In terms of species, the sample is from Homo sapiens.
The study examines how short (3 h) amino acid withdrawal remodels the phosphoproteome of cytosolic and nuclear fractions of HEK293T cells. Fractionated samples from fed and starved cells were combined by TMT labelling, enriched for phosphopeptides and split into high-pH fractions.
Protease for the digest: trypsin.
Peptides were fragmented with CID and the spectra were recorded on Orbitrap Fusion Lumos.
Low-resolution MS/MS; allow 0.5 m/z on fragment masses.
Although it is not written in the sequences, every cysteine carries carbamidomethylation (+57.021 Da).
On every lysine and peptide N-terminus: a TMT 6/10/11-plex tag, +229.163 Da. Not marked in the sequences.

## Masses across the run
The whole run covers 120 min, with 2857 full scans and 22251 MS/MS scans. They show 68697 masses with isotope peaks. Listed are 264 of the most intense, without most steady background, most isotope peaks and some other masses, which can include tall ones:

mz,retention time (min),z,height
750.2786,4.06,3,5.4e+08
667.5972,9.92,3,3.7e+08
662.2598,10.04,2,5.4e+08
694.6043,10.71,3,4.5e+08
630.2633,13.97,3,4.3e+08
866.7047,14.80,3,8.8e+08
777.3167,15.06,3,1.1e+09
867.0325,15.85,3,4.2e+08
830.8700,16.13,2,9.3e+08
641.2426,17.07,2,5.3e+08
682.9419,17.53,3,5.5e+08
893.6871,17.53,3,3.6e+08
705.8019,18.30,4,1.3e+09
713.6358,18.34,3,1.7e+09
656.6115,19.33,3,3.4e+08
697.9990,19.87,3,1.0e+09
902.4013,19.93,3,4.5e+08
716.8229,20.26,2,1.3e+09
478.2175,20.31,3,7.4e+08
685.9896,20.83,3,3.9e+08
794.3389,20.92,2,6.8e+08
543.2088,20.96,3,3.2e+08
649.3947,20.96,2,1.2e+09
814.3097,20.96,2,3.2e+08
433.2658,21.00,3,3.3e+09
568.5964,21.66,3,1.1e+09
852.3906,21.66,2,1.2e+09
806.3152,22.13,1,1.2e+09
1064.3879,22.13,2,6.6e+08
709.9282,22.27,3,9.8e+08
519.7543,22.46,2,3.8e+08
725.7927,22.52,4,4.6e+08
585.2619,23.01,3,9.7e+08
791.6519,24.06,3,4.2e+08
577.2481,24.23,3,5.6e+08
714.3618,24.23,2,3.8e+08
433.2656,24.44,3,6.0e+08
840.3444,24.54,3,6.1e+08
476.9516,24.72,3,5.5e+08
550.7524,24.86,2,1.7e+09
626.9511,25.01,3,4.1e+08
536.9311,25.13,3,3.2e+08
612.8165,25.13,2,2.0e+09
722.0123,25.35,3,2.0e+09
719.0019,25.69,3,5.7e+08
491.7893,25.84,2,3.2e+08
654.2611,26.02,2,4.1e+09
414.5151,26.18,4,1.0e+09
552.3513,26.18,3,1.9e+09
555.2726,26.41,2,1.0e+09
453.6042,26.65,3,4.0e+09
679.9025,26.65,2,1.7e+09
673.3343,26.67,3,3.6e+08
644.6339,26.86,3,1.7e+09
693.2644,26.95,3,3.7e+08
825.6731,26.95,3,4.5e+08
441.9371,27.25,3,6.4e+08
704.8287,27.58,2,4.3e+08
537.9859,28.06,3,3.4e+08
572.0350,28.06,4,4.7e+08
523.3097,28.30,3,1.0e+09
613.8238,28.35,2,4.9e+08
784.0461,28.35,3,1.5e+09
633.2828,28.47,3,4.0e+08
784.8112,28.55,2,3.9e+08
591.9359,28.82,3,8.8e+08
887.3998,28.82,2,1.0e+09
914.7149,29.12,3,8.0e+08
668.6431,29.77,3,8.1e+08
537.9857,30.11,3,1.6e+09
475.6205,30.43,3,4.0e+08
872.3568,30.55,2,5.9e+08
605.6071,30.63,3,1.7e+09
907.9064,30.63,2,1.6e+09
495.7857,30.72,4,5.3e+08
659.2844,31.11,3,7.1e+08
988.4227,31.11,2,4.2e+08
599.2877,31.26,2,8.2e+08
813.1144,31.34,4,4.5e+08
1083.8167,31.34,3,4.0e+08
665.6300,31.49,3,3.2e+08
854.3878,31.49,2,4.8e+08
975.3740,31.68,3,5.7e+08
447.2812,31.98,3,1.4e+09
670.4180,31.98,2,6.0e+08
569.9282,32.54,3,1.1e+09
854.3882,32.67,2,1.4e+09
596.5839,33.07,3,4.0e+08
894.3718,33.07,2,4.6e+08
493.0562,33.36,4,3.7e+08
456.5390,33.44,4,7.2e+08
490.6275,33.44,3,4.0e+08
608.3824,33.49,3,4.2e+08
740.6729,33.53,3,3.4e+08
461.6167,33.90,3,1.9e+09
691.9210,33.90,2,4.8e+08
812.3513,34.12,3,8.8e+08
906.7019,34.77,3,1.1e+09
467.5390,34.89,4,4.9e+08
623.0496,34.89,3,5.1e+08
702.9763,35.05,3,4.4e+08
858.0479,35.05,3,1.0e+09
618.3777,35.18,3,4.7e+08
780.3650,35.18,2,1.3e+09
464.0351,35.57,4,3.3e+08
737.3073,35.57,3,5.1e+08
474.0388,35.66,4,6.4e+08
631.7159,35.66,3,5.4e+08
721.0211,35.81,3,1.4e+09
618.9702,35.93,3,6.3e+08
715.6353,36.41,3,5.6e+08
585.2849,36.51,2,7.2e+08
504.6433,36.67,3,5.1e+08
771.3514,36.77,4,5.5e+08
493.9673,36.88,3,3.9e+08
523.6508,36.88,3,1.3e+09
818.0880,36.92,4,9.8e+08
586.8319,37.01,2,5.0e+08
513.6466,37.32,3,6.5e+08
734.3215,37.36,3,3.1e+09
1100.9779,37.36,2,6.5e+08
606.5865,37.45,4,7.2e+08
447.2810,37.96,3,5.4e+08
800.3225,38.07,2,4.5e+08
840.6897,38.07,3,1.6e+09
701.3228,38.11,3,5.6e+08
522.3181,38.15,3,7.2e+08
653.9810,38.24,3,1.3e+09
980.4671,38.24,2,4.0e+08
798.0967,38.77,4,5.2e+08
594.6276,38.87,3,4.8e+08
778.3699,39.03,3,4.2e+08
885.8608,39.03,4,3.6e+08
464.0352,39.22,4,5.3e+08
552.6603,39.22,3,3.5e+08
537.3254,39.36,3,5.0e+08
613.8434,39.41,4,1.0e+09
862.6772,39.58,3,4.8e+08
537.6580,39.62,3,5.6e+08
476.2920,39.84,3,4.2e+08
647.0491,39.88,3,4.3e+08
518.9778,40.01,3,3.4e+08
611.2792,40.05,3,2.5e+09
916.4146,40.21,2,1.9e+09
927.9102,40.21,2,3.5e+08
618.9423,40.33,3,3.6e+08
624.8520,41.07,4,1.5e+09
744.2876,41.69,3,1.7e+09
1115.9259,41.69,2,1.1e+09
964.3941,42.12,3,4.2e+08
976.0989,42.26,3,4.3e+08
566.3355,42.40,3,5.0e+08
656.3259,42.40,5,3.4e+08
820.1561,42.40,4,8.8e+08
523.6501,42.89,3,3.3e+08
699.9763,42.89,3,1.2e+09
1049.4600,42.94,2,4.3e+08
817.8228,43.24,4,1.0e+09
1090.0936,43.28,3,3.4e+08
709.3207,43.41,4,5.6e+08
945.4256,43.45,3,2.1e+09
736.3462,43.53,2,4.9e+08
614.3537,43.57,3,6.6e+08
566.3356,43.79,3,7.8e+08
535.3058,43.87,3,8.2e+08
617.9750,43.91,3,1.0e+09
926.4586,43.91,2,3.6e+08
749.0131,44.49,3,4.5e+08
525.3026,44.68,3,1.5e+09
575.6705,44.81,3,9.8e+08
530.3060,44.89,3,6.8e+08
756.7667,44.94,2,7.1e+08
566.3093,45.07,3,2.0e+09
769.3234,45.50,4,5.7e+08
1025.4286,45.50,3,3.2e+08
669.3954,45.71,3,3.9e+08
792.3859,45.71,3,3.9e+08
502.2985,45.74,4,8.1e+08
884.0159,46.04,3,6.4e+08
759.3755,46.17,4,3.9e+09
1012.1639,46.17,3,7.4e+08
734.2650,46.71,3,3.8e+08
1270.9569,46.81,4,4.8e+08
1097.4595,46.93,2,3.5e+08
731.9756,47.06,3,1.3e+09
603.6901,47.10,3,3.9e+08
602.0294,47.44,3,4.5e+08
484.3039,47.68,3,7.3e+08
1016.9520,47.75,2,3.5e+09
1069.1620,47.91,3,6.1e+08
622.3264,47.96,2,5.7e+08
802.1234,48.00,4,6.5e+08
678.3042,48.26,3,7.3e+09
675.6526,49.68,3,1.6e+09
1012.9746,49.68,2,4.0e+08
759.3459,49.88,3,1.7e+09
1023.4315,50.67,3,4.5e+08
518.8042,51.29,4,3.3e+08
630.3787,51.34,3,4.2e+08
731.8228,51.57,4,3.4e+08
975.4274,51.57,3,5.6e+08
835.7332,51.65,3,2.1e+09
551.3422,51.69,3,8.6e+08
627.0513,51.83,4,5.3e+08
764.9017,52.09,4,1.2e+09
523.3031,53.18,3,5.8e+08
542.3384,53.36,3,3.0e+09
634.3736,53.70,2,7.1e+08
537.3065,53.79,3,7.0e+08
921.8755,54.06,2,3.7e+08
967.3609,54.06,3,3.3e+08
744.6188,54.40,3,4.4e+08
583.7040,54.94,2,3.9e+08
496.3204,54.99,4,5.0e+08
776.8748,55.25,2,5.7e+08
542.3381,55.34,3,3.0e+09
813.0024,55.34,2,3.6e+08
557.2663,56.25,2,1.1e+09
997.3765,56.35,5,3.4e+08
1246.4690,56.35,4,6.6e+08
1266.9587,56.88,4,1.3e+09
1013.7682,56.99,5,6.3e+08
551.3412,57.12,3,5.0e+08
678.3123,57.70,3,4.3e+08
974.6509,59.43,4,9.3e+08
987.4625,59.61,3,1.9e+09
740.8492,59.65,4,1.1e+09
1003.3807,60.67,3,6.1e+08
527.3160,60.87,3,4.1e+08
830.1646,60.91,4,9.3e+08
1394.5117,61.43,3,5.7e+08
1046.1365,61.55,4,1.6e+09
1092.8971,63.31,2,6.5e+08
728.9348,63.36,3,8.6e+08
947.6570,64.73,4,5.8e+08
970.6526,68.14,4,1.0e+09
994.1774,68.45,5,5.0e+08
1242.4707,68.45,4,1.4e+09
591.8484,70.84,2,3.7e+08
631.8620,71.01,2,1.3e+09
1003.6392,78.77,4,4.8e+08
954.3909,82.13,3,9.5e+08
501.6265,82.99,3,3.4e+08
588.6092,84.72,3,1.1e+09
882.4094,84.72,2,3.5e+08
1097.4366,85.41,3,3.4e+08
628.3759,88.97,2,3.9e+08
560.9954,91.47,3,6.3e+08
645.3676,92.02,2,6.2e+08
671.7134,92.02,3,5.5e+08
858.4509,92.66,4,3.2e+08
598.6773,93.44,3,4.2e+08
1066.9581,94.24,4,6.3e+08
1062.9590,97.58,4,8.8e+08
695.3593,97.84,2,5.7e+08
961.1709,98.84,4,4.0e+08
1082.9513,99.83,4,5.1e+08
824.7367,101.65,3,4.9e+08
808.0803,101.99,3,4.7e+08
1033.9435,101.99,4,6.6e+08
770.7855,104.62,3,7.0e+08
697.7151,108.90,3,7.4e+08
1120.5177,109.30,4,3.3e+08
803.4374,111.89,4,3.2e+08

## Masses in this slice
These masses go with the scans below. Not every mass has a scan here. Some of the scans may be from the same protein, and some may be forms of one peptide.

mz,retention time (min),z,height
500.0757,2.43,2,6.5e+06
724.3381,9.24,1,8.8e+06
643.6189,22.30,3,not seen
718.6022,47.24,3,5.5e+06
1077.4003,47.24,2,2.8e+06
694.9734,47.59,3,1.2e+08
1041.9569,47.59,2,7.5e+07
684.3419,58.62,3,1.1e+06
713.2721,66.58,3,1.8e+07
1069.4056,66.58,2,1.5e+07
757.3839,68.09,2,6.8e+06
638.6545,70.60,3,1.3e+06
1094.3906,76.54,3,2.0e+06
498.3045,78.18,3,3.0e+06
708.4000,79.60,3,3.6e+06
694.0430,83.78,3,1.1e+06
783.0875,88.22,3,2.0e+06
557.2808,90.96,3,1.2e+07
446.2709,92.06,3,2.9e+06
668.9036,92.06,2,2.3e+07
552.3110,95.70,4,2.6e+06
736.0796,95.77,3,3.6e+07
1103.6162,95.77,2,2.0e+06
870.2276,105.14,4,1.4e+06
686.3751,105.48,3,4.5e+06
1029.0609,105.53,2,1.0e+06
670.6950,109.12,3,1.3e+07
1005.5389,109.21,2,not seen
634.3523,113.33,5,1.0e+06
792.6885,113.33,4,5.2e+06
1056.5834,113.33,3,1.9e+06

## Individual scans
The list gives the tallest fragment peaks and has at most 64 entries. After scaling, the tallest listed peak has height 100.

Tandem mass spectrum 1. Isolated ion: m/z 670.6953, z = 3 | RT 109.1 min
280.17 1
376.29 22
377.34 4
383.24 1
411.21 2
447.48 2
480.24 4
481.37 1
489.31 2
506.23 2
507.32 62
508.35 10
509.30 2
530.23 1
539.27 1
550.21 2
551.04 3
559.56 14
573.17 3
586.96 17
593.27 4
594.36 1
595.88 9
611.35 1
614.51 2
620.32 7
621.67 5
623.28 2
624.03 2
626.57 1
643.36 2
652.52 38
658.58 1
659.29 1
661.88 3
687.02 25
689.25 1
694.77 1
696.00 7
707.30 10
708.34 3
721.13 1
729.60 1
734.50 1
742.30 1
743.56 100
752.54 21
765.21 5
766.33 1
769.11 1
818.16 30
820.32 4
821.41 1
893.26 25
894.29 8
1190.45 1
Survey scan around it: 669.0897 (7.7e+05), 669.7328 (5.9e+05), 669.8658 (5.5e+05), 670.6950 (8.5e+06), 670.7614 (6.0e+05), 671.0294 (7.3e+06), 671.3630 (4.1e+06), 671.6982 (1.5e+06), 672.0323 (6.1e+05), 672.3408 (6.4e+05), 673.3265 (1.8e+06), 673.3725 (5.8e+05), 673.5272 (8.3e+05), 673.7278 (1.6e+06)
Potential peptides:
  DGS[+79.9663]PVQPSLLSLMK, very high
Source protein: Methylcytosine dioxygenase TET1 (TET1, Q8NFU7)
Fragment ions:
y1 376.29
y2 507.32
y3 620.32
y4 707.30
y5 820.32
y8 2+ 559.56
y9 2+ 623.28
b5 765.21
b6 893.26
b9 1190.45
b9 2+ 595.88
b10 2+ 652.52
b11 2+ 696.00
b12 2+ 752.54
b13 2+ 818.16
y8-H2O 2+ 550.21
b3-H2O 551.04
b9-H2O 2+ 586.96
b11-H2O 2+ 687.02
b12-H2O 2+ 743.56
y1 13C 377.34
y2 13C 508.35
y4 13C 708.34
b5 13C 766.33
y5 13C 821.41
b6 13C 894.29

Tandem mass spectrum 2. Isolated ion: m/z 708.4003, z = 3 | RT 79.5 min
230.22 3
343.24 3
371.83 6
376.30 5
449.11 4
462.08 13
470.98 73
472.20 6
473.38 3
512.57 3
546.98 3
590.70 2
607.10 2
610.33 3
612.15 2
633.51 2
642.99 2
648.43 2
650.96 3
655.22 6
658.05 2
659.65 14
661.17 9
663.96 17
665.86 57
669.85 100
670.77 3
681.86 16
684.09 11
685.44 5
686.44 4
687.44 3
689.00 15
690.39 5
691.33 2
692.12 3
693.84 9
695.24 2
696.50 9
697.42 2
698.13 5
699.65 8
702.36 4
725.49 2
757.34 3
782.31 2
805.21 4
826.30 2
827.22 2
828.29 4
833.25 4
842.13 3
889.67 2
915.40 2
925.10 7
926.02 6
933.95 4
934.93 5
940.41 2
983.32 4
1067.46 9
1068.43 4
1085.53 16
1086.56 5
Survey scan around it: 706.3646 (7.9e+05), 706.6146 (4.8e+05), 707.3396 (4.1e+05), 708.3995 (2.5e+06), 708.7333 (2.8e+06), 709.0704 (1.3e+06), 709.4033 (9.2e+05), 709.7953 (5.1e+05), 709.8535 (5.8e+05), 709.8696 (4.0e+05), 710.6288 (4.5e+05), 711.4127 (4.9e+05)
Potential peptides:
  IETIAASST[+79.9663]PTPIRK, moderate
  IETIAASS[+79.9663]TPTPIRK, very low
  IETIAAS[+79.9663]STPTPIRK, very low
The peaks do not settle the modification site.
Source protein: Arf-GAP with GTPase, ANK repeat and PH domain-containing protein 3 (AGAP3, Q96P47)
Fragment ions for the first candidate:
y1 376.30
y6 2+ 470.98
y9 2+ 648.43
y10 2+ 684.09
b1 343.24
b5 757.34
b7 915.40
y4-NH3 725.49
y7-H3PO4 2+ 512.57
y14-H3PO4 2+ 842.13
b9-H3PO4 1085.53
b9-H3PO4 13C 1086.56

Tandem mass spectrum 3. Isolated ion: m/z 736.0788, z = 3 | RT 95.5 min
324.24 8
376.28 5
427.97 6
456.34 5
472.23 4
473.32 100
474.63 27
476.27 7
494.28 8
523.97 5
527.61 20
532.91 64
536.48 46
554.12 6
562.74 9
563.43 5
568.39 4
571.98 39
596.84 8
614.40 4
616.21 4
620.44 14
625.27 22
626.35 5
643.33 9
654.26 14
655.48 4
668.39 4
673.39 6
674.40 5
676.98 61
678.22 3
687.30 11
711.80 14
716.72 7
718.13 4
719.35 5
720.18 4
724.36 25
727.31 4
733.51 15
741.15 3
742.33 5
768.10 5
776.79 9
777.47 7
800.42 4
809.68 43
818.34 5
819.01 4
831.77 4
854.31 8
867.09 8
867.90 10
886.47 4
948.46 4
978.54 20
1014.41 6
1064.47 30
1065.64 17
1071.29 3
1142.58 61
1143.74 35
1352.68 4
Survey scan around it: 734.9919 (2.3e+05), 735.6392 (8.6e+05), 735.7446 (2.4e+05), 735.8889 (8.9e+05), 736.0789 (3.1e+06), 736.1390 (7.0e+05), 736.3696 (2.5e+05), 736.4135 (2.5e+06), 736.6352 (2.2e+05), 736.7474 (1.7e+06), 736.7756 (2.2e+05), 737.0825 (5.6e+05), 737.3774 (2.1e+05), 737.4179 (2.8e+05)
Potential peptides:
  LLASQGSQGAPLLST[+79.9663]PK, high
  LLASQGSQGAPLLS[+79.9663]TPK, very low
The peaks do not settle the modification site.
Source protein: Kinesin-like protein KIF22 (KIF22, Q14807)
Fragment ions for the first candidate:
y1 376.28
y2 473.32
y3 654.26
y5 854.31
y7 1064.47
y7 2+ 532.91
y8 2+ 568.39
y9 2+ 596.84
b4 614.40
b5 742.33
b7 886.47
b8 1014.41
b9 2+ 536.48
b10 1142.58
b10 2+ 571.98
b11 2+ 620.44
b12 1352.68
b12 2+ 676.98
b13 2+ 733.51
b14 2+ 776.79
b15 2+ 867.90
y4-H3PO4 643.33
b10-H2O 2+ 562.74
b15-H3PO4 2+ 818.34
b16-H3PO4 2+ or y15-H2O 2+ 867.09
y7 13C 1065.64
b10 13C 1143.74

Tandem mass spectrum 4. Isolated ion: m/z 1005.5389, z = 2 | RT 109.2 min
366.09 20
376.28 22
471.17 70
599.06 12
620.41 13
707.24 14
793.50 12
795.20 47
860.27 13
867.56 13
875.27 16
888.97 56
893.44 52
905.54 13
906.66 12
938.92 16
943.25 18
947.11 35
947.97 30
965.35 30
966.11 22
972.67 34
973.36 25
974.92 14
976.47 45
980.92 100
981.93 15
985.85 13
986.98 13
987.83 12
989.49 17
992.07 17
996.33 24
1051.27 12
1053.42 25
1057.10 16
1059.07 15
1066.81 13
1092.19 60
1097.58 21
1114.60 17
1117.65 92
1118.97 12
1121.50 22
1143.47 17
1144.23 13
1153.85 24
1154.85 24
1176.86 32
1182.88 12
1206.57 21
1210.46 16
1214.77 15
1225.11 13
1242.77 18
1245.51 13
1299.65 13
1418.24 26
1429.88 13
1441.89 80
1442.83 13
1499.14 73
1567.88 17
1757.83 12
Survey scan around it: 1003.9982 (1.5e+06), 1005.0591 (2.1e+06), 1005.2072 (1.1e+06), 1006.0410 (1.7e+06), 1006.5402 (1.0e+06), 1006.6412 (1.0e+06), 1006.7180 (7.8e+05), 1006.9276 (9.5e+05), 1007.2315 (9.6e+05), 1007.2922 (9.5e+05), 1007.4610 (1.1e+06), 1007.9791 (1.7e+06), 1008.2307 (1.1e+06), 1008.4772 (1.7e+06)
The same neutral mass as scan 1, in a different charge state and at about the same time. The peaks in common include scan 1's b6, y1, y3 and y4.
Potential peptides:
  DGS[+79.9663]PVQPSLLSLMK, very high
Source protein: Methylcytosine dioxygenase TET1 (TET1, Q8NFU7)
Fragment ions:
y1 376.28
y3 620.41
y4 707.24
y8 1117.65
y9 1245.51
y11 1441.89
b6 893.44
y13-H3PO4 1567.88
b3-H3PO4 471.17
b6-H3PO4 795.20
b6-H2O 875.27
b7-NH3 973.36
y11 13C 1442.83

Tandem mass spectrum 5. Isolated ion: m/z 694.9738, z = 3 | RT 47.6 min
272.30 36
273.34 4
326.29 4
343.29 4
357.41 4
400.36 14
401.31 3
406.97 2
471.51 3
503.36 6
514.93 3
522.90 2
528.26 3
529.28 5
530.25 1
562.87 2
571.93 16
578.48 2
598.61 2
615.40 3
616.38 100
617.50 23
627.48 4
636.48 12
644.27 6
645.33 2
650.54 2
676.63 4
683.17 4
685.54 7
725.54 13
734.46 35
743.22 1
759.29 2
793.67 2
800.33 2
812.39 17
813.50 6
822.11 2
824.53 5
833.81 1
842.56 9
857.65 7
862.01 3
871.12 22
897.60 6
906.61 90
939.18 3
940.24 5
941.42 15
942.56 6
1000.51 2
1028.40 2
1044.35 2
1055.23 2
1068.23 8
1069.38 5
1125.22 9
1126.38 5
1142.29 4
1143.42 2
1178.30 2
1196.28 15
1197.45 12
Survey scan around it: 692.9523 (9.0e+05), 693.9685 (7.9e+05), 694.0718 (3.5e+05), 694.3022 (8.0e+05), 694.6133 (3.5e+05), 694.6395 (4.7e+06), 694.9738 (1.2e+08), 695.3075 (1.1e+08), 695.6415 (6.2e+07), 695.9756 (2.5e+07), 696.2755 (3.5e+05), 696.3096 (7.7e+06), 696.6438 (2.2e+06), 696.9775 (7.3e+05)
Potential peptides:
  DSAIPVESDT[+79.9663]DDEGAPR, very high
Source protein: 60S ribosomal export protein NMD3 (NMD3, Q96D46)
Fragment ions:
y2 272.30
y3 343.29
y4 400.36
y5 529.28
y6 644.27
y8 940.24
y9 2+ 528.26
y10 1142.29
y10 2+ 571.93
y11 2+ 636.48
y13 2+ 734.46
b3 503.36
b4 616.38
b6 812.39
b7 941.42
b8 2+ 514.93
b13 2+ 842.56
b14 2+ 871.12
b15 2+ 906.61
y3-NH3 326.29
y10-H3PO4 2+ 522.90
y13-H2O 2+ 725.54
b14-H3PO4 2+ 822.11
b15-H3PO4 2+ 857.65
y4 13C 401.31
y5 13C 530.25
b4 13C 617.50
y6 13C 645.33
b6 13C 813.50
b7 13C 942.56

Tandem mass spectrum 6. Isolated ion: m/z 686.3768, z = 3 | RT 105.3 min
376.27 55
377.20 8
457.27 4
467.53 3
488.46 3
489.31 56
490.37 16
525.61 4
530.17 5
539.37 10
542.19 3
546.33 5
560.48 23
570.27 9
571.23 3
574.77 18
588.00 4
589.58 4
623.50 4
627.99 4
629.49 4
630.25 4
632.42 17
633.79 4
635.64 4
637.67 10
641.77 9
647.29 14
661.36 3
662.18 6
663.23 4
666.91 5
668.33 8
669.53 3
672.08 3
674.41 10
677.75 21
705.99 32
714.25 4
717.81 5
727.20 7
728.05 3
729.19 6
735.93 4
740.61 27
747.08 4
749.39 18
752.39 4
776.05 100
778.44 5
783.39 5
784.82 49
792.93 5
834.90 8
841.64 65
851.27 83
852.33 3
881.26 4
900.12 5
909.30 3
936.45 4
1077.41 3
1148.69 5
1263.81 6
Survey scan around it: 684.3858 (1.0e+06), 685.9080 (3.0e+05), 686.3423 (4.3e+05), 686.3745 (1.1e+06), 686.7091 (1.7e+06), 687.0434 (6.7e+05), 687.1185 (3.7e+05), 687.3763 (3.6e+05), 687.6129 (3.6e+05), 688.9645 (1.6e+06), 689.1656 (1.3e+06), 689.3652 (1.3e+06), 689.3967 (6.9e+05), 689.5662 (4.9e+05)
Potential peptides:
  NIIGSS[+79.9663]PVADFSAIK, very high
Source protein: Epidermal growth factor receptor substrate 15 (EPS15, P42566)
Fragment ions:
y1 376.27
y2 489.31
y3 560.48
y4 647.29
b2 457.27
b3 570.27
b8 1077.41
b8 2+ 539.37
b9 1148.69
b9 2+ 574.77
b10 2+ 632.42
b11 2+ 705.99
b12 2+ 749.39
b13 2+ 784.82
b14 2+ 841.64
y4-H2O 629.49
y11-H3PO4 2+ 666.91
b6-H3PO4 783.39
b12-H2O 2+ 740.61
b13-H2O 2+ 776.05
y1 13C 377.20
b3 13C 571.23

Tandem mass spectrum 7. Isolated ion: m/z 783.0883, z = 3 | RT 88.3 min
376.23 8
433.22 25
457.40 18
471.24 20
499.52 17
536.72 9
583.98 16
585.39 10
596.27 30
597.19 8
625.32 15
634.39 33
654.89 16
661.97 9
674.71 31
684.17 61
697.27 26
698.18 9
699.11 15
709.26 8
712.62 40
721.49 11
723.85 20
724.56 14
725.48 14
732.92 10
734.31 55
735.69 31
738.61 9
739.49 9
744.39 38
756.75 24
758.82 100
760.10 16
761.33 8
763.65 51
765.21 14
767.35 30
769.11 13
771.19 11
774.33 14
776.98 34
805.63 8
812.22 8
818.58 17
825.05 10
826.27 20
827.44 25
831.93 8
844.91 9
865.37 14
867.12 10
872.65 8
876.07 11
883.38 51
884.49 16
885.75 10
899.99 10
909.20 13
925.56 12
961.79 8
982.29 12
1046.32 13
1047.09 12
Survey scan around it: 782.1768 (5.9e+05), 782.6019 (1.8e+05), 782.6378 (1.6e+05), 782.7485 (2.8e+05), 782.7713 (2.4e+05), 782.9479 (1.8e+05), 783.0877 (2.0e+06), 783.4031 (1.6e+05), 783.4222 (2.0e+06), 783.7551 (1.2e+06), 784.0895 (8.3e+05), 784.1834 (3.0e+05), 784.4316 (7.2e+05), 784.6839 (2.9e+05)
Potential peptides:
  LRPLS[+79.9663]YPQTVGETYGK, high
  LRPLSYPQT[+79.9663]VGETYGK, very low
The peaks do not settle the modification site.
Source protein: Isoform B of Ras-related C3 botulinum toxin substrate 1 (RAC1, P63000-2)
Fragment ions for the first candidate:
y1 376.23
y2 433.22
y4 697.27
y5 826.27
y6 883.38
y7 982.29
y10 2+ 654.89
b10 2+ 732.92
y6-H2O 865.37
b8-H3PO4 2+ 583.98
b9-H3PO4 2+ 634.39
b10-H3PO4 2+ 684.17
b11-H3PO4 2+ 712.62
b14-H3PO4 2+ 909.20
a2 or b6-H3PO4 2+ 471.24
y3 or b3 596.27
b13-H3PO4 2+ or y13-H3PO4 2+ 827.44
y4 13C 698.18
y6 13C 884.49

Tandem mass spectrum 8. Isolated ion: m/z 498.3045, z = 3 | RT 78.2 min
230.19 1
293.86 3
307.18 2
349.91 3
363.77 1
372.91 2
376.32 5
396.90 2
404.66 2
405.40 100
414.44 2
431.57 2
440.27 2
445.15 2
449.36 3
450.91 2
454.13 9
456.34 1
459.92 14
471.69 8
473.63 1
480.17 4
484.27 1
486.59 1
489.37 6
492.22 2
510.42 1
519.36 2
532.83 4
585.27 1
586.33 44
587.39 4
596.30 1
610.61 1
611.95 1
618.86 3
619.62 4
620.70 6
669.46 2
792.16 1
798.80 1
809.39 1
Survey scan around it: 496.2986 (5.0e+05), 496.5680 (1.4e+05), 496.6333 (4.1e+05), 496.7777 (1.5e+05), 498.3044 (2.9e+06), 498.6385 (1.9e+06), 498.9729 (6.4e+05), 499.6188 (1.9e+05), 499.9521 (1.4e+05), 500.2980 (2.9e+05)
Potential peptides:
  RINLT[+79.9663]PLK, very high
Source protein: Chromatin assembly factor 1 subunit B (CHAF1B, Q13112)
Fragment ions:
y1 376.32
y2 489.37
y3 586.33
y3 2+ 293.86
b5-H3PO4 2+ 405.40
b6-H3PO4 2+ or b5 2+ 454.13
y3 13C 587.39

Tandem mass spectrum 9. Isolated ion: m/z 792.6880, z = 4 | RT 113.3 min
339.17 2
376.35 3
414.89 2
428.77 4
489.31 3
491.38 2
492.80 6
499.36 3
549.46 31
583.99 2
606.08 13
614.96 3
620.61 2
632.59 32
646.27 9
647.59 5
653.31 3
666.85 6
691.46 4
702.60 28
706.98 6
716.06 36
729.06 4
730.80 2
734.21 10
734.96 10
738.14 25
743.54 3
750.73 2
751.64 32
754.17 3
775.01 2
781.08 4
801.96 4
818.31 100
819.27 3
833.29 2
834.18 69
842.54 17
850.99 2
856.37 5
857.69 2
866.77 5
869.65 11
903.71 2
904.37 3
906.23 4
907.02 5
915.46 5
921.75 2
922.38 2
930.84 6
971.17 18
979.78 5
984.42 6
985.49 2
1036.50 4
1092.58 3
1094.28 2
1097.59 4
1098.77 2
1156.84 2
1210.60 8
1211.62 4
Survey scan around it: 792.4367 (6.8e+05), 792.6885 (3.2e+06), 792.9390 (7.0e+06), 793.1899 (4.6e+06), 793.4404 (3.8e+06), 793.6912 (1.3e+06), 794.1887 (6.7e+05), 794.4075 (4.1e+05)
Potential peptides:
  AVVM[+15.9949]PLQLIQEQAAS[+79.9663]PNAEIHILK, very high
Source protein: Kinesin-like protein KIF22 (KIF22, Q14807)
Fragment ions:
y1 376.35
y2 489.31
y9 2+ 632.59
y10 2+ 716.06
y11 2+ 751.64
y13 2+ 850.99
y14 2+ 915.46
y17 2+ 1092.58
b3 499.36
b4 646.27
b6 856.37
b7 984.42
b8 1097.59
b8 2+ 549.46
b9 1210.60
b9 2+ 606.08
b11 2+ 734.21
b13 2+ 834.18
b14 2+ 869.65
y10-H3PO4 2+ 666.85
y11-H3PO4 2+ 702.60
y12-H3PO4 2+ 738.14
y13-H3PO4 2+ 801.96
b7 13C 985.49
b8 13C 1098.77
b9 13C 1211.62

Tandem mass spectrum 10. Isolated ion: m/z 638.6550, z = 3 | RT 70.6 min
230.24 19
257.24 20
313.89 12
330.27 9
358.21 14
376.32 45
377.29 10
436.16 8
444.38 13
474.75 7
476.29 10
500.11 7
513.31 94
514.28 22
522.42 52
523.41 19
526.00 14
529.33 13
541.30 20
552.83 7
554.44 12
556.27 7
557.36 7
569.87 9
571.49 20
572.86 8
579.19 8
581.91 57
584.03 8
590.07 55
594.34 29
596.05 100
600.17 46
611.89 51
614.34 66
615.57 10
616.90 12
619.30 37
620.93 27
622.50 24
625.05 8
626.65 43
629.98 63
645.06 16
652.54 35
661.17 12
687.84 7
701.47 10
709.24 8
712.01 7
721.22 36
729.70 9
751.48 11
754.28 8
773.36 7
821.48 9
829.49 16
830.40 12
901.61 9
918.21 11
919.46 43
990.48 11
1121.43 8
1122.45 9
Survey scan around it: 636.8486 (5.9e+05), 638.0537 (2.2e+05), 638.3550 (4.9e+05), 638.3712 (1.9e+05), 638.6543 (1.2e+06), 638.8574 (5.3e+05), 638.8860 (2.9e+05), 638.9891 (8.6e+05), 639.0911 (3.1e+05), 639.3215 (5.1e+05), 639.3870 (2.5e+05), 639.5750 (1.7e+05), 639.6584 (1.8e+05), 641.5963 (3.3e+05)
Potential peptides:
  CHS[+79.9663]LGYNFIHK, high
  CHSLGY[+79.9663]NFIHK, very low
The peaks do not settle the modification site.
Source protein: Ras-specific guanine nucleotide-releasing factor RalGPS2 (RALGPS2, Q86X27)
Fragment ions for the first candidate:
y1 376.32
y2 513.31
y2 2+ 257.24
y3 626.65
y3 2+ 313.89
y4 773.36
y5 2+ 444.38
y6 2+ 526.00
y7 2+ 554.44
b7 2+ 571.49
b8 2+ 645.06
b9 2+ 701.47
y1-H2O 358.21
b7-H3PO4 2+ 522.42
b8-H3PO4 2+ 596.05
b9-H3PO4 2+ 652.54
b10-H3PO4 2+ 721.22
y1 13C 377.29

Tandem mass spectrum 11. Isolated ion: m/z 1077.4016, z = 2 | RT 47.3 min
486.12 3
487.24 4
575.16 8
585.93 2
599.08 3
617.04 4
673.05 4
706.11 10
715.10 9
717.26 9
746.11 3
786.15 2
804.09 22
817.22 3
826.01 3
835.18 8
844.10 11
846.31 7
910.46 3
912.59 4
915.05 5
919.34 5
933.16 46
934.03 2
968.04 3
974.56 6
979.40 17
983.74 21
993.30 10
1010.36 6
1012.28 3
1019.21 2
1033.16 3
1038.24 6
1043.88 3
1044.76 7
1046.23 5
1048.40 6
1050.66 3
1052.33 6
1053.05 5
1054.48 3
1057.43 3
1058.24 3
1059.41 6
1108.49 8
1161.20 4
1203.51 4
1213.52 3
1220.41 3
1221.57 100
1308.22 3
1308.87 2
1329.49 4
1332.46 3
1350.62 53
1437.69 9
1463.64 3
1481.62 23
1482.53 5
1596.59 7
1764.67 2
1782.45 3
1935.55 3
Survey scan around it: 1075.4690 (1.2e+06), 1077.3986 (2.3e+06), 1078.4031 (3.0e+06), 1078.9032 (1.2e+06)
Potential peptides:
  AADTEEM[+15.9949]DIEMDS[+79.9663]GDEA, very high
Source protein: Methyl-CpG-binding domain protein 2 (MBD2, Q9UBB5)
Fragment ions:
y6 673.05
y7 804.09
y8 933.16
y9 1046.23
y10 1161.20
y11 1308.22
y12 1437.69
y15 1782.45
b3 487.24
b5 717.26
b6 846.31
b7 993.30
b8 1108.49
b9 1221.57
b10 1350.62
b11 1481.62
b12 1596.59
b15 1935.55
y6-H3PO4 575.16
y7-H3PO4 706.11
y7-H2O 786.15
y8-H3PO4 835.18
y8-H2O 915.05
b9-H2O 1203.51
b10-H2O 1332.46
b11-H2O 1463.64
y8 13C 934.03
b11 13C 1482.53

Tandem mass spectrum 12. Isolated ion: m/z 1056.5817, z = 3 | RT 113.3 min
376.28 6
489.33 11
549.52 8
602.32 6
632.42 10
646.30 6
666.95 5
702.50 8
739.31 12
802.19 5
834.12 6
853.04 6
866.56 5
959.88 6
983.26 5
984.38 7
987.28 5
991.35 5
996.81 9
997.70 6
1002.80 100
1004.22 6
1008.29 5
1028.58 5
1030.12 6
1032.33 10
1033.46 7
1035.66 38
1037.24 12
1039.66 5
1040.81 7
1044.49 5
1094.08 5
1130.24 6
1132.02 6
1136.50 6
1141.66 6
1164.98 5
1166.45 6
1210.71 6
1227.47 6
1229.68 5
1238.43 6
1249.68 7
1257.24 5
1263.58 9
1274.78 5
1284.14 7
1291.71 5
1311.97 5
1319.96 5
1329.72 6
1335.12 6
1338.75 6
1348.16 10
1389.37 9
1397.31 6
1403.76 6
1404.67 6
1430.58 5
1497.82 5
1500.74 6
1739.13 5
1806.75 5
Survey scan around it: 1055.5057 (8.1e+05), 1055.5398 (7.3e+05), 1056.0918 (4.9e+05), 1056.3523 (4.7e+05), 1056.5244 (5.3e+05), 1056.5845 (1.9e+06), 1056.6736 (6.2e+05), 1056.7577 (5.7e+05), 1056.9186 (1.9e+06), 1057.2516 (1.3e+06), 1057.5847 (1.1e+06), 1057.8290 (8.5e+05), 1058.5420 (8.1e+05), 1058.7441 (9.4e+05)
The same neutral mass as scan 9, at another charge and at about the same time. Shared peaks include scan 9's b4, b7, b9, y1, y2 and y9 2+.
Potential peptides:
  AVVM[+15.9949]PLQLIQEQAAS[+79.9663]PNAEIHILK, very high
Source protein: Kinesin-like protein KIF22 (KIF22, Q14807)
Fragment ions:
y1 376.28
y2 489.33
y3 602.32
y4 739.31
y9 1263.58
y9 2+ 632.42
y10 1430.58
y16 2+ 1035.66
y21 2+ 1335.12
b4 646.30
b7 984.38
b9 1210.71
b10 1338.75
b18 2+ 1094.08
y10-H3PO4 2+ 666.95
y11-H3PO4 1403.76
y11-H3PO4 2+ 702.50
y14-H3PO4 2+ 866.56
b15-H3PO4 1806.75
b23-H3PO4 2+ 1348.16
y11-H3PO4 13C 1404.67

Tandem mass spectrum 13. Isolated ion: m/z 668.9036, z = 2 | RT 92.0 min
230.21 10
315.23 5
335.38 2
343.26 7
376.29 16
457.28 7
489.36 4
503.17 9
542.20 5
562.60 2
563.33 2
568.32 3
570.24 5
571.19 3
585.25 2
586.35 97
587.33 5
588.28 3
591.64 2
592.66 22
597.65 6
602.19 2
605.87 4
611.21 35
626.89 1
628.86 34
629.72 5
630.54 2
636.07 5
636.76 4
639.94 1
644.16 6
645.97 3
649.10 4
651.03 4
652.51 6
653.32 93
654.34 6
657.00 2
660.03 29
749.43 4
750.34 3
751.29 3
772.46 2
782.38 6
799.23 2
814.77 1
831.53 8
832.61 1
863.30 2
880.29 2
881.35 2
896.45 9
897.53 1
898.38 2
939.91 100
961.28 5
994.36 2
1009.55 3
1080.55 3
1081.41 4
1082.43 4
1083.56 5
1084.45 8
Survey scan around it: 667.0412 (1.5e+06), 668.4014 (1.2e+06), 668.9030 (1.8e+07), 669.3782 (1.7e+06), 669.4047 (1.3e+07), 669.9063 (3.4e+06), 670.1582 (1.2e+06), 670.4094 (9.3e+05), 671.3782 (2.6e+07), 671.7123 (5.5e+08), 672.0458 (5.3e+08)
Against scan 8, this peptide measures about 156.10 Da lighter. The peaks in common include scan 8's y1, y2 and y3.
Potential peptides:
  INLT[+79.9663]PLK, very high
Source protein: Chromatin assembly factor 1 subunit B (CHAF1B, Q13112)
Fragment ions:
y1 376.29
y2 489.36
y3 586.35
b1 343.26
b2 457.28
y3-H2O 568.32
y4-H2O 749.43
y6-H3PO4 896.45
b4-H3PO4 653.32
a1 315.23
precursor-H2O 2+ 660.03
y3 13C 587.33
b4-H3PO4 13C 654.34
y6-H3PO4 13C 897.53

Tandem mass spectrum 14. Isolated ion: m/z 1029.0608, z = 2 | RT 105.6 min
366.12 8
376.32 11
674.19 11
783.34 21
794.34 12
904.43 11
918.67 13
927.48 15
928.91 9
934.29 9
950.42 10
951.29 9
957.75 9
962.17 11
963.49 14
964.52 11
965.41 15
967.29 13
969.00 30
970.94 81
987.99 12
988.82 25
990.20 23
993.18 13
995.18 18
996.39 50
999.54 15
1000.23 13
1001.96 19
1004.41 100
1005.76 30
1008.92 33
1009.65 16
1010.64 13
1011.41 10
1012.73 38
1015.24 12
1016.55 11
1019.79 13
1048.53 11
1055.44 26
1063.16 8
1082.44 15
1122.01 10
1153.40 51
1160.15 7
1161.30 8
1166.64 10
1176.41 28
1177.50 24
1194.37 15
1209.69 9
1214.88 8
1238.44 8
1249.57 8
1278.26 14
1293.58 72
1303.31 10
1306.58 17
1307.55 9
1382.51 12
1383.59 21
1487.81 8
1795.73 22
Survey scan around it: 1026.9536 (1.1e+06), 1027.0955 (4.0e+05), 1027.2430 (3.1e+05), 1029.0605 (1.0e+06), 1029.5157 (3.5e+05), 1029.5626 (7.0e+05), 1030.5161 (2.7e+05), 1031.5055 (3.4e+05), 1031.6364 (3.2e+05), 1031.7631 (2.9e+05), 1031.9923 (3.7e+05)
Potential peptides:
  NIIGSS[+79.9663]PVADFSAIK, low
  NIIGS[+79.9663]SPVADFSAIK, very low
The peaks do not settle the modification site.
Source protein: Epidermal growth factor receptor substrate 15 (EPS15, P42566), if the peptide is right
Fragment ions for the first candidate:
y1 376.32
y5 794.34
y12 1487.81
y7-NH3 963.49
b6-H3PO4 783.34
y7-NH3 13C 964.52

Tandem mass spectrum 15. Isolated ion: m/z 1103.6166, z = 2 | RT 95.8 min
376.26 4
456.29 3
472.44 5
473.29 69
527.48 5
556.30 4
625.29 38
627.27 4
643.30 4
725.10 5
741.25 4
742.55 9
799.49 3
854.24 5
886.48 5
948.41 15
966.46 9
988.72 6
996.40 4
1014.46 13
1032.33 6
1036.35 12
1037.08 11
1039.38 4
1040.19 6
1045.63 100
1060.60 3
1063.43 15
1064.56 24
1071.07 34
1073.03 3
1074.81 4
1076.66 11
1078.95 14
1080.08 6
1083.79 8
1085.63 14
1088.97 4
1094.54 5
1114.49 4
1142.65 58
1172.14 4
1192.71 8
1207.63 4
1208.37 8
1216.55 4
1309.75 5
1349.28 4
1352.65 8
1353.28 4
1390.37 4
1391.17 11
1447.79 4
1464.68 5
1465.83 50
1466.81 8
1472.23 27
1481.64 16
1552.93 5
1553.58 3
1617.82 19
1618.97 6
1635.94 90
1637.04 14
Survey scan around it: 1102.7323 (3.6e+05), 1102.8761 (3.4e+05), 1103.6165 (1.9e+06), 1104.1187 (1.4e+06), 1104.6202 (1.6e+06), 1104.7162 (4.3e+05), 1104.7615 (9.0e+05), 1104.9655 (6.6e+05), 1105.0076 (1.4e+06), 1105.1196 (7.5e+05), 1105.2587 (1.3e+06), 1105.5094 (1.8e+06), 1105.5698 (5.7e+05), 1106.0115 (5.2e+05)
Same neutral mass as scan 3, in a different charge state and at about the same time. The peaks in common include that scan's b5, b7, b8, b10, b12, y1, y2 and y7.
Potential peptides:
  LLASQGSQGAPLLST[+79.9663]PK, very high
Source protein: Kinesin-like protein KIF22 (KIF22, Q14807)
Fragment ions:
y1 376.26
y2 473.29
y4 741.25
y7 1064.56
y9 1192.71
y12 1464.68
b3 527.48
b5 742.55
b6 799.49
b7 886.48
b8 1014.46
b10 1142.65
b12 1352.65
b13 1465.83
b14 1552.93
y3-H3PO4 556.30
y4-H3PO4 643.30
y7-H3PO4 966.46
y11-H3PO4 1309.75
b15-H3PO4 1635.94
b13 13C 1466.81
b15-H3PO4 13C 1637.04

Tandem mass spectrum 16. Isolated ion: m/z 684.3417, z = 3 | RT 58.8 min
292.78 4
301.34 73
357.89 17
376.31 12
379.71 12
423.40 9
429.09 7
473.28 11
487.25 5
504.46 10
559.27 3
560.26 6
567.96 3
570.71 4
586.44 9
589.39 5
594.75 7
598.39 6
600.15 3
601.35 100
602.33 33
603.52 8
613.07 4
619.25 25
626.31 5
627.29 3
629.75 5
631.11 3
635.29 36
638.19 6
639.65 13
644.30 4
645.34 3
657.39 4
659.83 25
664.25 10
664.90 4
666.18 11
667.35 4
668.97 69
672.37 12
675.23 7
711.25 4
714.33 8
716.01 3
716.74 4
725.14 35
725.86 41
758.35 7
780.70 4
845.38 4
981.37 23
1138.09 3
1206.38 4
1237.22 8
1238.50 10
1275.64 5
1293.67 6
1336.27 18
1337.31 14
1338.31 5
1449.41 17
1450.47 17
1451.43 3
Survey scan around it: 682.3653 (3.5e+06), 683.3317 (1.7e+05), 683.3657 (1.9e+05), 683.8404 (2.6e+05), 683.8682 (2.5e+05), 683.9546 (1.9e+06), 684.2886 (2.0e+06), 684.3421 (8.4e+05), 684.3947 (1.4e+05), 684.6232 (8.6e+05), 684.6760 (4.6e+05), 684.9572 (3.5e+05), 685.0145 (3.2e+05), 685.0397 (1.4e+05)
Potential peptides:
  YSPTS[+79.9663]PTYSPTSPK, low
  YS[+79.9663]PTSPTYSPTSPK, very low
  YSPTSPT[+79.9663]YSPTSPK, very low
The peaks do not settle the modification site.
Source protein: DNA-directed RNA polymerase II subunit RPB1 (POLR2A, P24928)
Fragment ions for the first candidate:
y1 376.31
y2 473.28
y5 758.35
y5 2+ 379.71
b9 1293.67
y4-NH3 644.30
b3-H2O 559.27
b9-H3PO4 2+ 598.39
y6 2+ or b5 2+ 423.40

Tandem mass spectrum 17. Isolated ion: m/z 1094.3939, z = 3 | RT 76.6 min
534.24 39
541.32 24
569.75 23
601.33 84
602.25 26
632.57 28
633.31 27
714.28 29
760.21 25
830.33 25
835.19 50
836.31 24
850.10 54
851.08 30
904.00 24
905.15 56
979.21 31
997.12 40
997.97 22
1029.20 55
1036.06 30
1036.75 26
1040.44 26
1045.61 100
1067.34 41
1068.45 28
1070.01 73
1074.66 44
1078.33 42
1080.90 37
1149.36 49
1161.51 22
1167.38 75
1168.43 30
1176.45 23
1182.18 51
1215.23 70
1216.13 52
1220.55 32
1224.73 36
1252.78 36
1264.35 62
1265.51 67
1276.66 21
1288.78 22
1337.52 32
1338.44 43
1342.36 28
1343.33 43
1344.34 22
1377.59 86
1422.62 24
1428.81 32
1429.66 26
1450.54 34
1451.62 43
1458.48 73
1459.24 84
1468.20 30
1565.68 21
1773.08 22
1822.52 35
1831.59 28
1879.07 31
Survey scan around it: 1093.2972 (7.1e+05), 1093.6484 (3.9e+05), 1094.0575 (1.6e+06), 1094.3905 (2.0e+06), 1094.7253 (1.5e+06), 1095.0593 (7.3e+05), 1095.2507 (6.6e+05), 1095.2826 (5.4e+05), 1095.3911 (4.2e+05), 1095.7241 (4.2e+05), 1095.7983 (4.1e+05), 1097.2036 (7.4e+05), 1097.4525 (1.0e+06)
Potential peptides:
  VET[+79.9663]PVS[+79.9663]YVGEDDEEDDDFNENDEDD as its M+1 isotope, high
Source protein: Transcription factor Dp-1 (TFDP1, Q14186)
Fragment ions:
y7 850.10
y8 997.12
y11 1342.36
b5 835.19
b8 1264.35
b8 2+ 632.57
b10 1450.54
b13 2+ 905.15
b20 2+ 1337.52
b22 2+ 1451.62
b3-H3PO4 541.32
b7-H3PO4 1067.34
b16-H3PO4 2+ 1036.06
b20-H3PO4 2+ 1288.78
b5 13C 836.31
y7 13C 851.08
y8 13C 997.97
b7-H3PO4 13C 1068.45

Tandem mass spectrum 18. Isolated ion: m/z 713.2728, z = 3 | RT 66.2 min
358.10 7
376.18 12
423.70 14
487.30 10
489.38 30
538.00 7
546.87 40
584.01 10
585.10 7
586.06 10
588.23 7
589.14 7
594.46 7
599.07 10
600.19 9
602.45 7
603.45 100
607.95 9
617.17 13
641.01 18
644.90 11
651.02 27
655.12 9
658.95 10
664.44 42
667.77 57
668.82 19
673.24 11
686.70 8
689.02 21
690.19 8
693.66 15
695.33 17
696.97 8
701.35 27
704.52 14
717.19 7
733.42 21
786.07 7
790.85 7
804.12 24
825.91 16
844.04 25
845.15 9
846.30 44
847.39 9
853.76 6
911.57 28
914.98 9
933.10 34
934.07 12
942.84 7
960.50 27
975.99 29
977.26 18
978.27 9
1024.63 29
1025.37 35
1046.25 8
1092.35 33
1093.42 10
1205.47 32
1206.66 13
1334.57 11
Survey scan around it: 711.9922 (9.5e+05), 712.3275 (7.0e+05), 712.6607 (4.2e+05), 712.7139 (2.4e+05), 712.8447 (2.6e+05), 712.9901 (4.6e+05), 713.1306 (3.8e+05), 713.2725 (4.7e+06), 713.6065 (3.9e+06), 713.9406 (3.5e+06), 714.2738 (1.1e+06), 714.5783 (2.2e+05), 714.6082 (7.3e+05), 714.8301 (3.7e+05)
Compared with scan 11, this peptide measures about 15.99 Da lighter. Recurring here: that scan's b3, b5, b6, y7, y8 and y9. Moved by the same mass: that scan's b7 to 977.26, b8 to 1092.35, b9 to 1205.47, b10 to 1334.57.
Potential peptides:
  AADTEEMDIEMDS[+79.9663]GDEA, very high
Source protein: Methyl-CpG-binding domain protein 2 (MBD2, Q9UBB5)
Fragment ions:
y7 804.12
y8 933.10
y9 1046.25
b3 487.30
b4 588.23
b5 717.19
b6 846.30
b7 977.26
b8 1092.35
b8 2+ 546.87
b9 1205.47
b9 2+ 603.45
b10 1334.57
b10 2+ 667.77
b11 2+ 733.42
b12 2+ 790.85
b15 2+ 960.50
b16 2+ 1025.37
y6-H2O 655.12
y7-H2O 786.07
b10-H2O 2+ 658.95
b14-H3PO4 2+ 853.76
b15-H3PO4 2+ 911.57
b16-H3PO4 2+ 975.99
b6 13C 847.39
y8 13C 934.07
b7 13C 978.27
b8 13C 1093.42
b9 13C 1206.66

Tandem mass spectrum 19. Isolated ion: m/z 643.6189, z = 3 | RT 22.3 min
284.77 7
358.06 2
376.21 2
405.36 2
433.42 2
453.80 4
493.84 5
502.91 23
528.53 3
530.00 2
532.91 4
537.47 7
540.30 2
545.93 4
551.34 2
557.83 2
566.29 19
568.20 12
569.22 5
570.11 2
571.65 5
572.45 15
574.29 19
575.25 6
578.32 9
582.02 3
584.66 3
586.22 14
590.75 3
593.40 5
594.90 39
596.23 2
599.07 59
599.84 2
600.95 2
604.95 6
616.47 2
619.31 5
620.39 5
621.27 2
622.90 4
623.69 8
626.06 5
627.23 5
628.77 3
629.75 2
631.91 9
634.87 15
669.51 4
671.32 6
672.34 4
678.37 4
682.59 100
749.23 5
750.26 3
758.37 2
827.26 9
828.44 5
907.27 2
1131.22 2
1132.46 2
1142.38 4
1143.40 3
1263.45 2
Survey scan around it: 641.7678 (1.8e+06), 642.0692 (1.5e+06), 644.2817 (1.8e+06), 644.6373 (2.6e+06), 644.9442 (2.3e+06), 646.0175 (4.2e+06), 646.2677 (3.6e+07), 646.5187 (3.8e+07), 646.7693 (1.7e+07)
Potential peptides:
  TQDPSS[+79.9663]PGTT[+79.9663]PPQAR, high
  TQDPSS[+79.9663]PGT[+79.9663]TPPQAR, very low
The peaks do not settle the modification site.
Source protein: Chromatin assembly factor 1 subunit B (CHAF1B, Q13112)
Fragment ions for the first candidate:
y5 568.20
y5 2+ 284.77
y6 749.23
y10 2+ 586.22
y12 2+ 678.37
b3 574.29
b4 671.32
b9 2+ 590.75
y9-H3PO4 2+ 453.80
y10-H3PO4 2+ 537.47
b6-H3PO4 827.26
b10-H3PO4 1263.45
y9 2+ or b7-H2O 2+ 502.91
y5 13C 569.22
b3 13C 575.25
y6 13C 750.26
b6-H3PO4 13C 828.44

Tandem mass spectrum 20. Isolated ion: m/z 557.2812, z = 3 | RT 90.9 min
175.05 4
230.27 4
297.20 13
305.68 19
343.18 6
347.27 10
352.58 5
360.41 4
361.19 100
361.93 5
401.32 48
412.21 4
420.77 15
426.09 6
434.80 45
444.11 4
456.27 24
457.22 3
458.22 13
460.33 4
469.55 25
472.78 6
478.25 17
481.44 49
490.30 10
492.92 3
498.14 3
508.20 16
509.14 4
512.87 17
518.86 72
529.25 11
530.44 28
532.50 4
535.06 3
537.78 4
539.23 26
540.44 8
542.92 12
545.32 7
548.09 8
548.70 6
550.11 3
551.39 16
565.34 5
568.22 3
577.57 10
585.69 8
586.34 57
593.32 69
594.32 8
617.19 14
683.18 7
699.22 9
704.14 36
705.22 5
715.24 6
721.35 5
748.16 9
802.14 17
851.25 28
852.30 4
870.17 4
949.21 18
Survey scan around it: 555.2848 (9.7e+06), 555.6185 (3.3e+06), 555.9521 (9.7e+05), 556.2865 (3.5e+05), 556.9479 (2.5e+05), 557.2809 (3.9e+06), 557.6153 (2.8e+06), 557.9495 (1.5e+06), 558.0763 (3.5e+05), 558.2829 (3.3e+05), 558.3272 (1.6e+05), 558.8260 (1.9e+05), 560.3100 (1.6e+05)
Potential peptides:
  LLHQFSFS[+79.9663]PER, very high
Source protein: Anaphase-promoting complex subunit 2 (ANAPC2, Q9UJX6)
Fragment ions:
y1 175.05
y3 401.32
y4 568.22
y5 715.24
y6 802.14
y7 949.21
y8 2+ 539.23
b1 343.18
b2 456.27
b3 593.32
b3 2+ 297.20
b4 721.35
b4 2+ 361.19
b5 2+ 434.80
b6 2+ 478.25
b10 2+ 748.16
y4-H2O 550.11
y5-H3PO4 617.19
y6-H3PO4 2+ 352.58
y7-H3PO4 851.25
y8-H3PO4 2+ 490.30
b7-H2O 2+ 542.92
b8-H3PO4 2+ 586.34
b10-H3PO4 2+ 699.22
a3 565.34
precursor-H2O 3+ 551.39
b2 13C 457.22
b3 13C 594.32
y7-H3PO4 13C 852.30

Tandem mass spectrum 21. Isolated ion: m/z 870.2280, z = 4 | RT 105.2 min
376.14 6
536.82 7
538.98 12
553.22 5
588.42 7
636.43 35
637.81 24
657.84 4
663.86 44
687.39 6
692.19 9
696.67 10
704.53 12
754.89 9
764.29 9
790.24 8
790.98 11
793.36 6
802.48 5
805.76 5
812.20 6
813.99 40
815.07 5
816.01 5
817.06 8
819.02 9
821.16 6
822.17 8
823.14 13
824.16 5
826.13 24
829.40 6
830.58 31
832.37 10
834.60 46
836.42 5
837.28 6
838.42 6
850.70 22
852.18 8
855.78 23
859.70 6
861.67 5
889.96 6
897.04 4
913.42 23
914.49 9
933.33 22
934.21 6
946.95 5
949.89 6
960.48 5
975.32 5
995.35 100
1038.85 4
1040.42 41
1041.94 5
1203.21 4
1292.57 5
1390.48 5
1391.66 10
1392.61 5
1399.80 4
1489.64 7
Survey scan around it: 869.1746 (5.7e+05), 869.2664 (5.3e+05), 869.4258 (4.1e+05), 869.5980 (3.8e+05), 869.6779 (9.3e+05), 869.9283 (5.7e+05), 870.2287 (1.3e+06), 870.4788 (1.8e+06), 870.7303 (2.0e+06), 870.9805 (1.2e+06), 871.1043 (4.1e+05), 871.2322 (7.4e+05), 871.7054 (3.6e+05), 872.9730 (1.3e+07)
Potential peptides:
  SVFETS[+79.9663]LDSDVPLQAATHKPEVIVK, moderate
  SVFET[+79.9663]SLDSDVPLQAATHKPEVIVK, very low
  SVFETSLDS[+79.9663]DVPLQAATHKPEVIVK, very low
  S[+79.9663]VFETSLDSDVPLQAATHKPEVIVK, very low
The peaks do not settle the modification site.
Source protein: DBF4-type zinc finger-containing protein 2 (ZDBF2, Q9HCK1)
Fragment ions for the first candidate:
y1 376.14
y3 588.42
y4 687.39
y6 913.42
y8 2+ 704.53
y9 2+ 754.89
y10 2+ 790.98
y11 2+ 826.13
y14 2+ 995.35
y14 3+ 663.86
y17 3+ 764.29
y18 2+ 1203.21
b4 692.19
b5 793.36
b6 960.48
b10 1390.48
b11 1489.64
b13 2+ 850.70
b15 2+ 949.89
b10-H3PO4 1292.57
b11-H3PO4 1391.66
b19 3+ or b20-H3PO4 3+ 855.78
b11-H3PO4 13C 1392.61

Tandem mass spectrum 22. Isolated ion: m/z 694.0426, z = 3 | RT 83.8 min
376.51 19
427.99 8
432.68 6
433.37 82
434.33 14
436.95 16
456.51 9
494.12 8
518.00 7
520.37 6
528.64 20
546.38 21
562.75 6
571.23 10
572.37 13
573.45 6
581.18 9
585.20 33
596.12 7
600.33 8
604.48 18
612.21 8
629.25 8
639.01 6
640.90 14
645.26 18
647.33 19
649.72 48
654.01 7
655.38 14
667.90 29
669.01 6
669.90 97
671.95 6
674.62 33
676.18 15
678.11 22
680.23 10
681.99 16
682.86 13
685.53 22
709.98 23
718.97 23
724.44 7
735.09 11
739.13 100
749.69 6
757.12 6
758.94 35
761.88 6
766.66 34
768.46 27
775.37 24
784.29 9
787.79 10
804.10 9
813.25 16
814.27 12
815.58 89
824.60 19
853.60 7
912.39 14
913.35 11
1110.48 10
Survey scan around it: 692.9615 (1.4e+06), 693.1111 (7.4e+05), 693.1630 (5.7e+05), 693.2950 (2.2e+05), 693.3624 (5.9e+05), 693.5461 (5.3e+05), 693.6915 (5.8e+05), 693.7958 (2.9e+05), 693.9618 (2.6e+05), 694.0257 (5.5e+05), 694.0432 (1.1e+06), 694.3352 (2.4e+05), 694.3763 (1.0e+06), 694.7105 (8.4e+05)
Potential peptides:
  LLSGPSQES[+79.9663]PQTLGK, high
Source protein: DNA-binding protein REPIN1 (REPIN1, Q9BWE0)
Fragment ions:
y2 433.37
y3 546.38
y4 647.33
y6 2+ 436.95
y7 2+ 520.37
y8 2+ 585.20
y13 2+ 813.25
b4 600.33
b6 784.29
b7 912.39
b13 2+ 824.60
b10-H3PO4 2+ 604.48
b12-H3PO4 2+ 718.97
b12-H2O 2+ 758.94
b13-H2O 2+ 815.58
y5 or b13-H3PO4 2+ 775.37
b14-H3PO4 2+ or y13-H2O 2+ 804.10
y2 13C 434.33

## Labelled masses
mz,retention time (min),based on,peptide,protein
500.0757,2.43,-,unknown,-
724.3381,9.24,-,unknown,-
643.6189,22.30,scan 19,TQDPSS[+79.9663]PGTT[+79.9663]PPQAR (site uncertain),CHAF1B
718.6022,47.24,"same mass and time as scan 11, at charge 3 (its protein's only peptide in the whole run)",AADTEEM[+15.9949]DIEMDS[+79.9663]GDEA,MBD2 (rests on one peptide)
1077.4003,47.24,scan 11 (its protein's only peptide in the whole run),AADTEEM[+15.9949]DIEMDS[+79.9663]GDEA,MBD2 (rests on one peptide)
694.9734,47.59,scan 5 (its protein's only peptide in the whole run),DSAIPVESDT[+79.9663]DDEGAPR,NMD3 (rests on one peptide)
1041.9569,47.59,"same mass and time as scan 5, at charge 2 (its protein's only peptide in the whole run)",DSAIPVESDT[+79.9663]DDEGAPR,NMD3 (rests on one peptide)
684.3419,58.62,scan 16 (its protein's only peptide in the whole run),YSPTS[+79.9663]PTYSPTSPK (site uncertain),POLR2A (rests on one peptide)
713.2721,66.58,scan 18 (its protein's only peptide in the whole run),AADTEEMDIEMDS[+79.9663]GDEA,MBD2 (rests on one peptide)
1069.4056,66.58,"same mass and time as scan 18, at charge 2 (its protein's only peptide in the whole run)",AADTEEMDIEMDS[+79.9663]GDEA,MBD2 (rests on one peptide)
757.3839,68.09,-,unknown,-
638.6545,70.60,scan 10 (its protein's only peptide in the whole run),CHS[+79.9663]LGYNFIHK (site uncertain),RALGPS2 (rests on one peptide)
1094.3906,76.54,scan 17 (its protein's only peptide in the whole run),VET[+79.9663]PVS[+79.9663]YVGEDDEEDDDFNENDEDD as its M+1 isotope,TFDP1 (rests on one peptide)
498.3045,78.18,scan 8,RINLT[+79.9663]PLK,CHAF1B
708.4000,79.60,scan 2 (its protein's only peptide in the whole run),IETIAASST[+79.9663]PTPIRK (site uncertain),AGAP3 (rests on one peptide)
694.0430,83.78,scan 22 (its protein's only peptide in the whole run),LLSGPSQES[+79.9663]PQTLGK,REPIN1 (rests on one peptide)
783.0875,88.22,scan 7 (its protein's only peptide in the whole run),LRPLS[+79.9663]YPQTVGETYGK (site uncertain),RAC1 (rests on one peptide)
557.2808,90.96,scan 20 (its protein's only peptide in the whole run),LLHQFSFS[+79.9663]PER,ANAPC2 (rests on one peptide)
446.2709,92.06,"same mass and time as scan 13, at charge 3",INLT[+79.9663]PLK,CHAF1B
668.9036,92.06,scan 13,INLT[+79.9663]PLK,CHAF1B
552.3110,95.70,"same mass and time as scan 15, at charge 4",LLASQGSQGAPLLST[+79.9663]PK,KIF22
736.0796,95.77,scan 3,LLASQGSQGAPLLST[+79.9663]PK (site uncertain),KIF22
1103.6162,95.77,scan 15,LLASQGSQGAPLLST[+79.9663]PK,KIF22
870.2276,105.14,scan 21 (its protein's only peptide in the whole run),SVFETS[+79.9663]LDSDVPLQAATHKPEVIVK (site uncertain),ZDBF2 (rests on one peptide)
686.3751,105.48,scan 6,NIIGSS[+79.9663]PVADFSAIK,EPS15
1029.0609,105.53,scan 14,NIIGSS[+79.9663]PVADFSAIK (only a guess),"EPS15, if the peptide is right"
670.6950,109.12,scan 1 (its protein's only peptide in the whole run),DGS[+79.9663]PVQPSLLSLMK,TET1 (rests on one peptide)
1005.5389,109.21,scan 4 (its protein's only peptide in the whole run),DGS[+79.9663]PVQPSLLSLMK,TET1 (rests on one peptide)
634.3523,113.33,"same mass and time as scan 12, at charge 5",AVVM[+15.9949]PLQLIQEQAAS[+79.9663]PNAEIHILK,KIF22
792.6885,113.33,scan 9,AVVM[+15.9949]PLQLIQEQAAS[+79.9663]PNAEIHILK,KIF22
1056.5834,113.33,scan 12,AVVM[+15.9949]PLQLIQEQAAS[+79.9663]PNAEIHILK,KIF22

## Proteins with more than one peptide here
- Scans 3, 9, 12 and 15: 2 peptides of Kinesin-like protein KIF22 (KIF22, Q14807). These scans cover residues 449-465 and 529-552 of its 665 residues.
- Scans 8, 13 and 19: 3 peptides of Chromatin assembly factor 1 subunit B (CHAF1B, Q13112). These scans cover residues 424-438 and 499-506 of its 559 residues.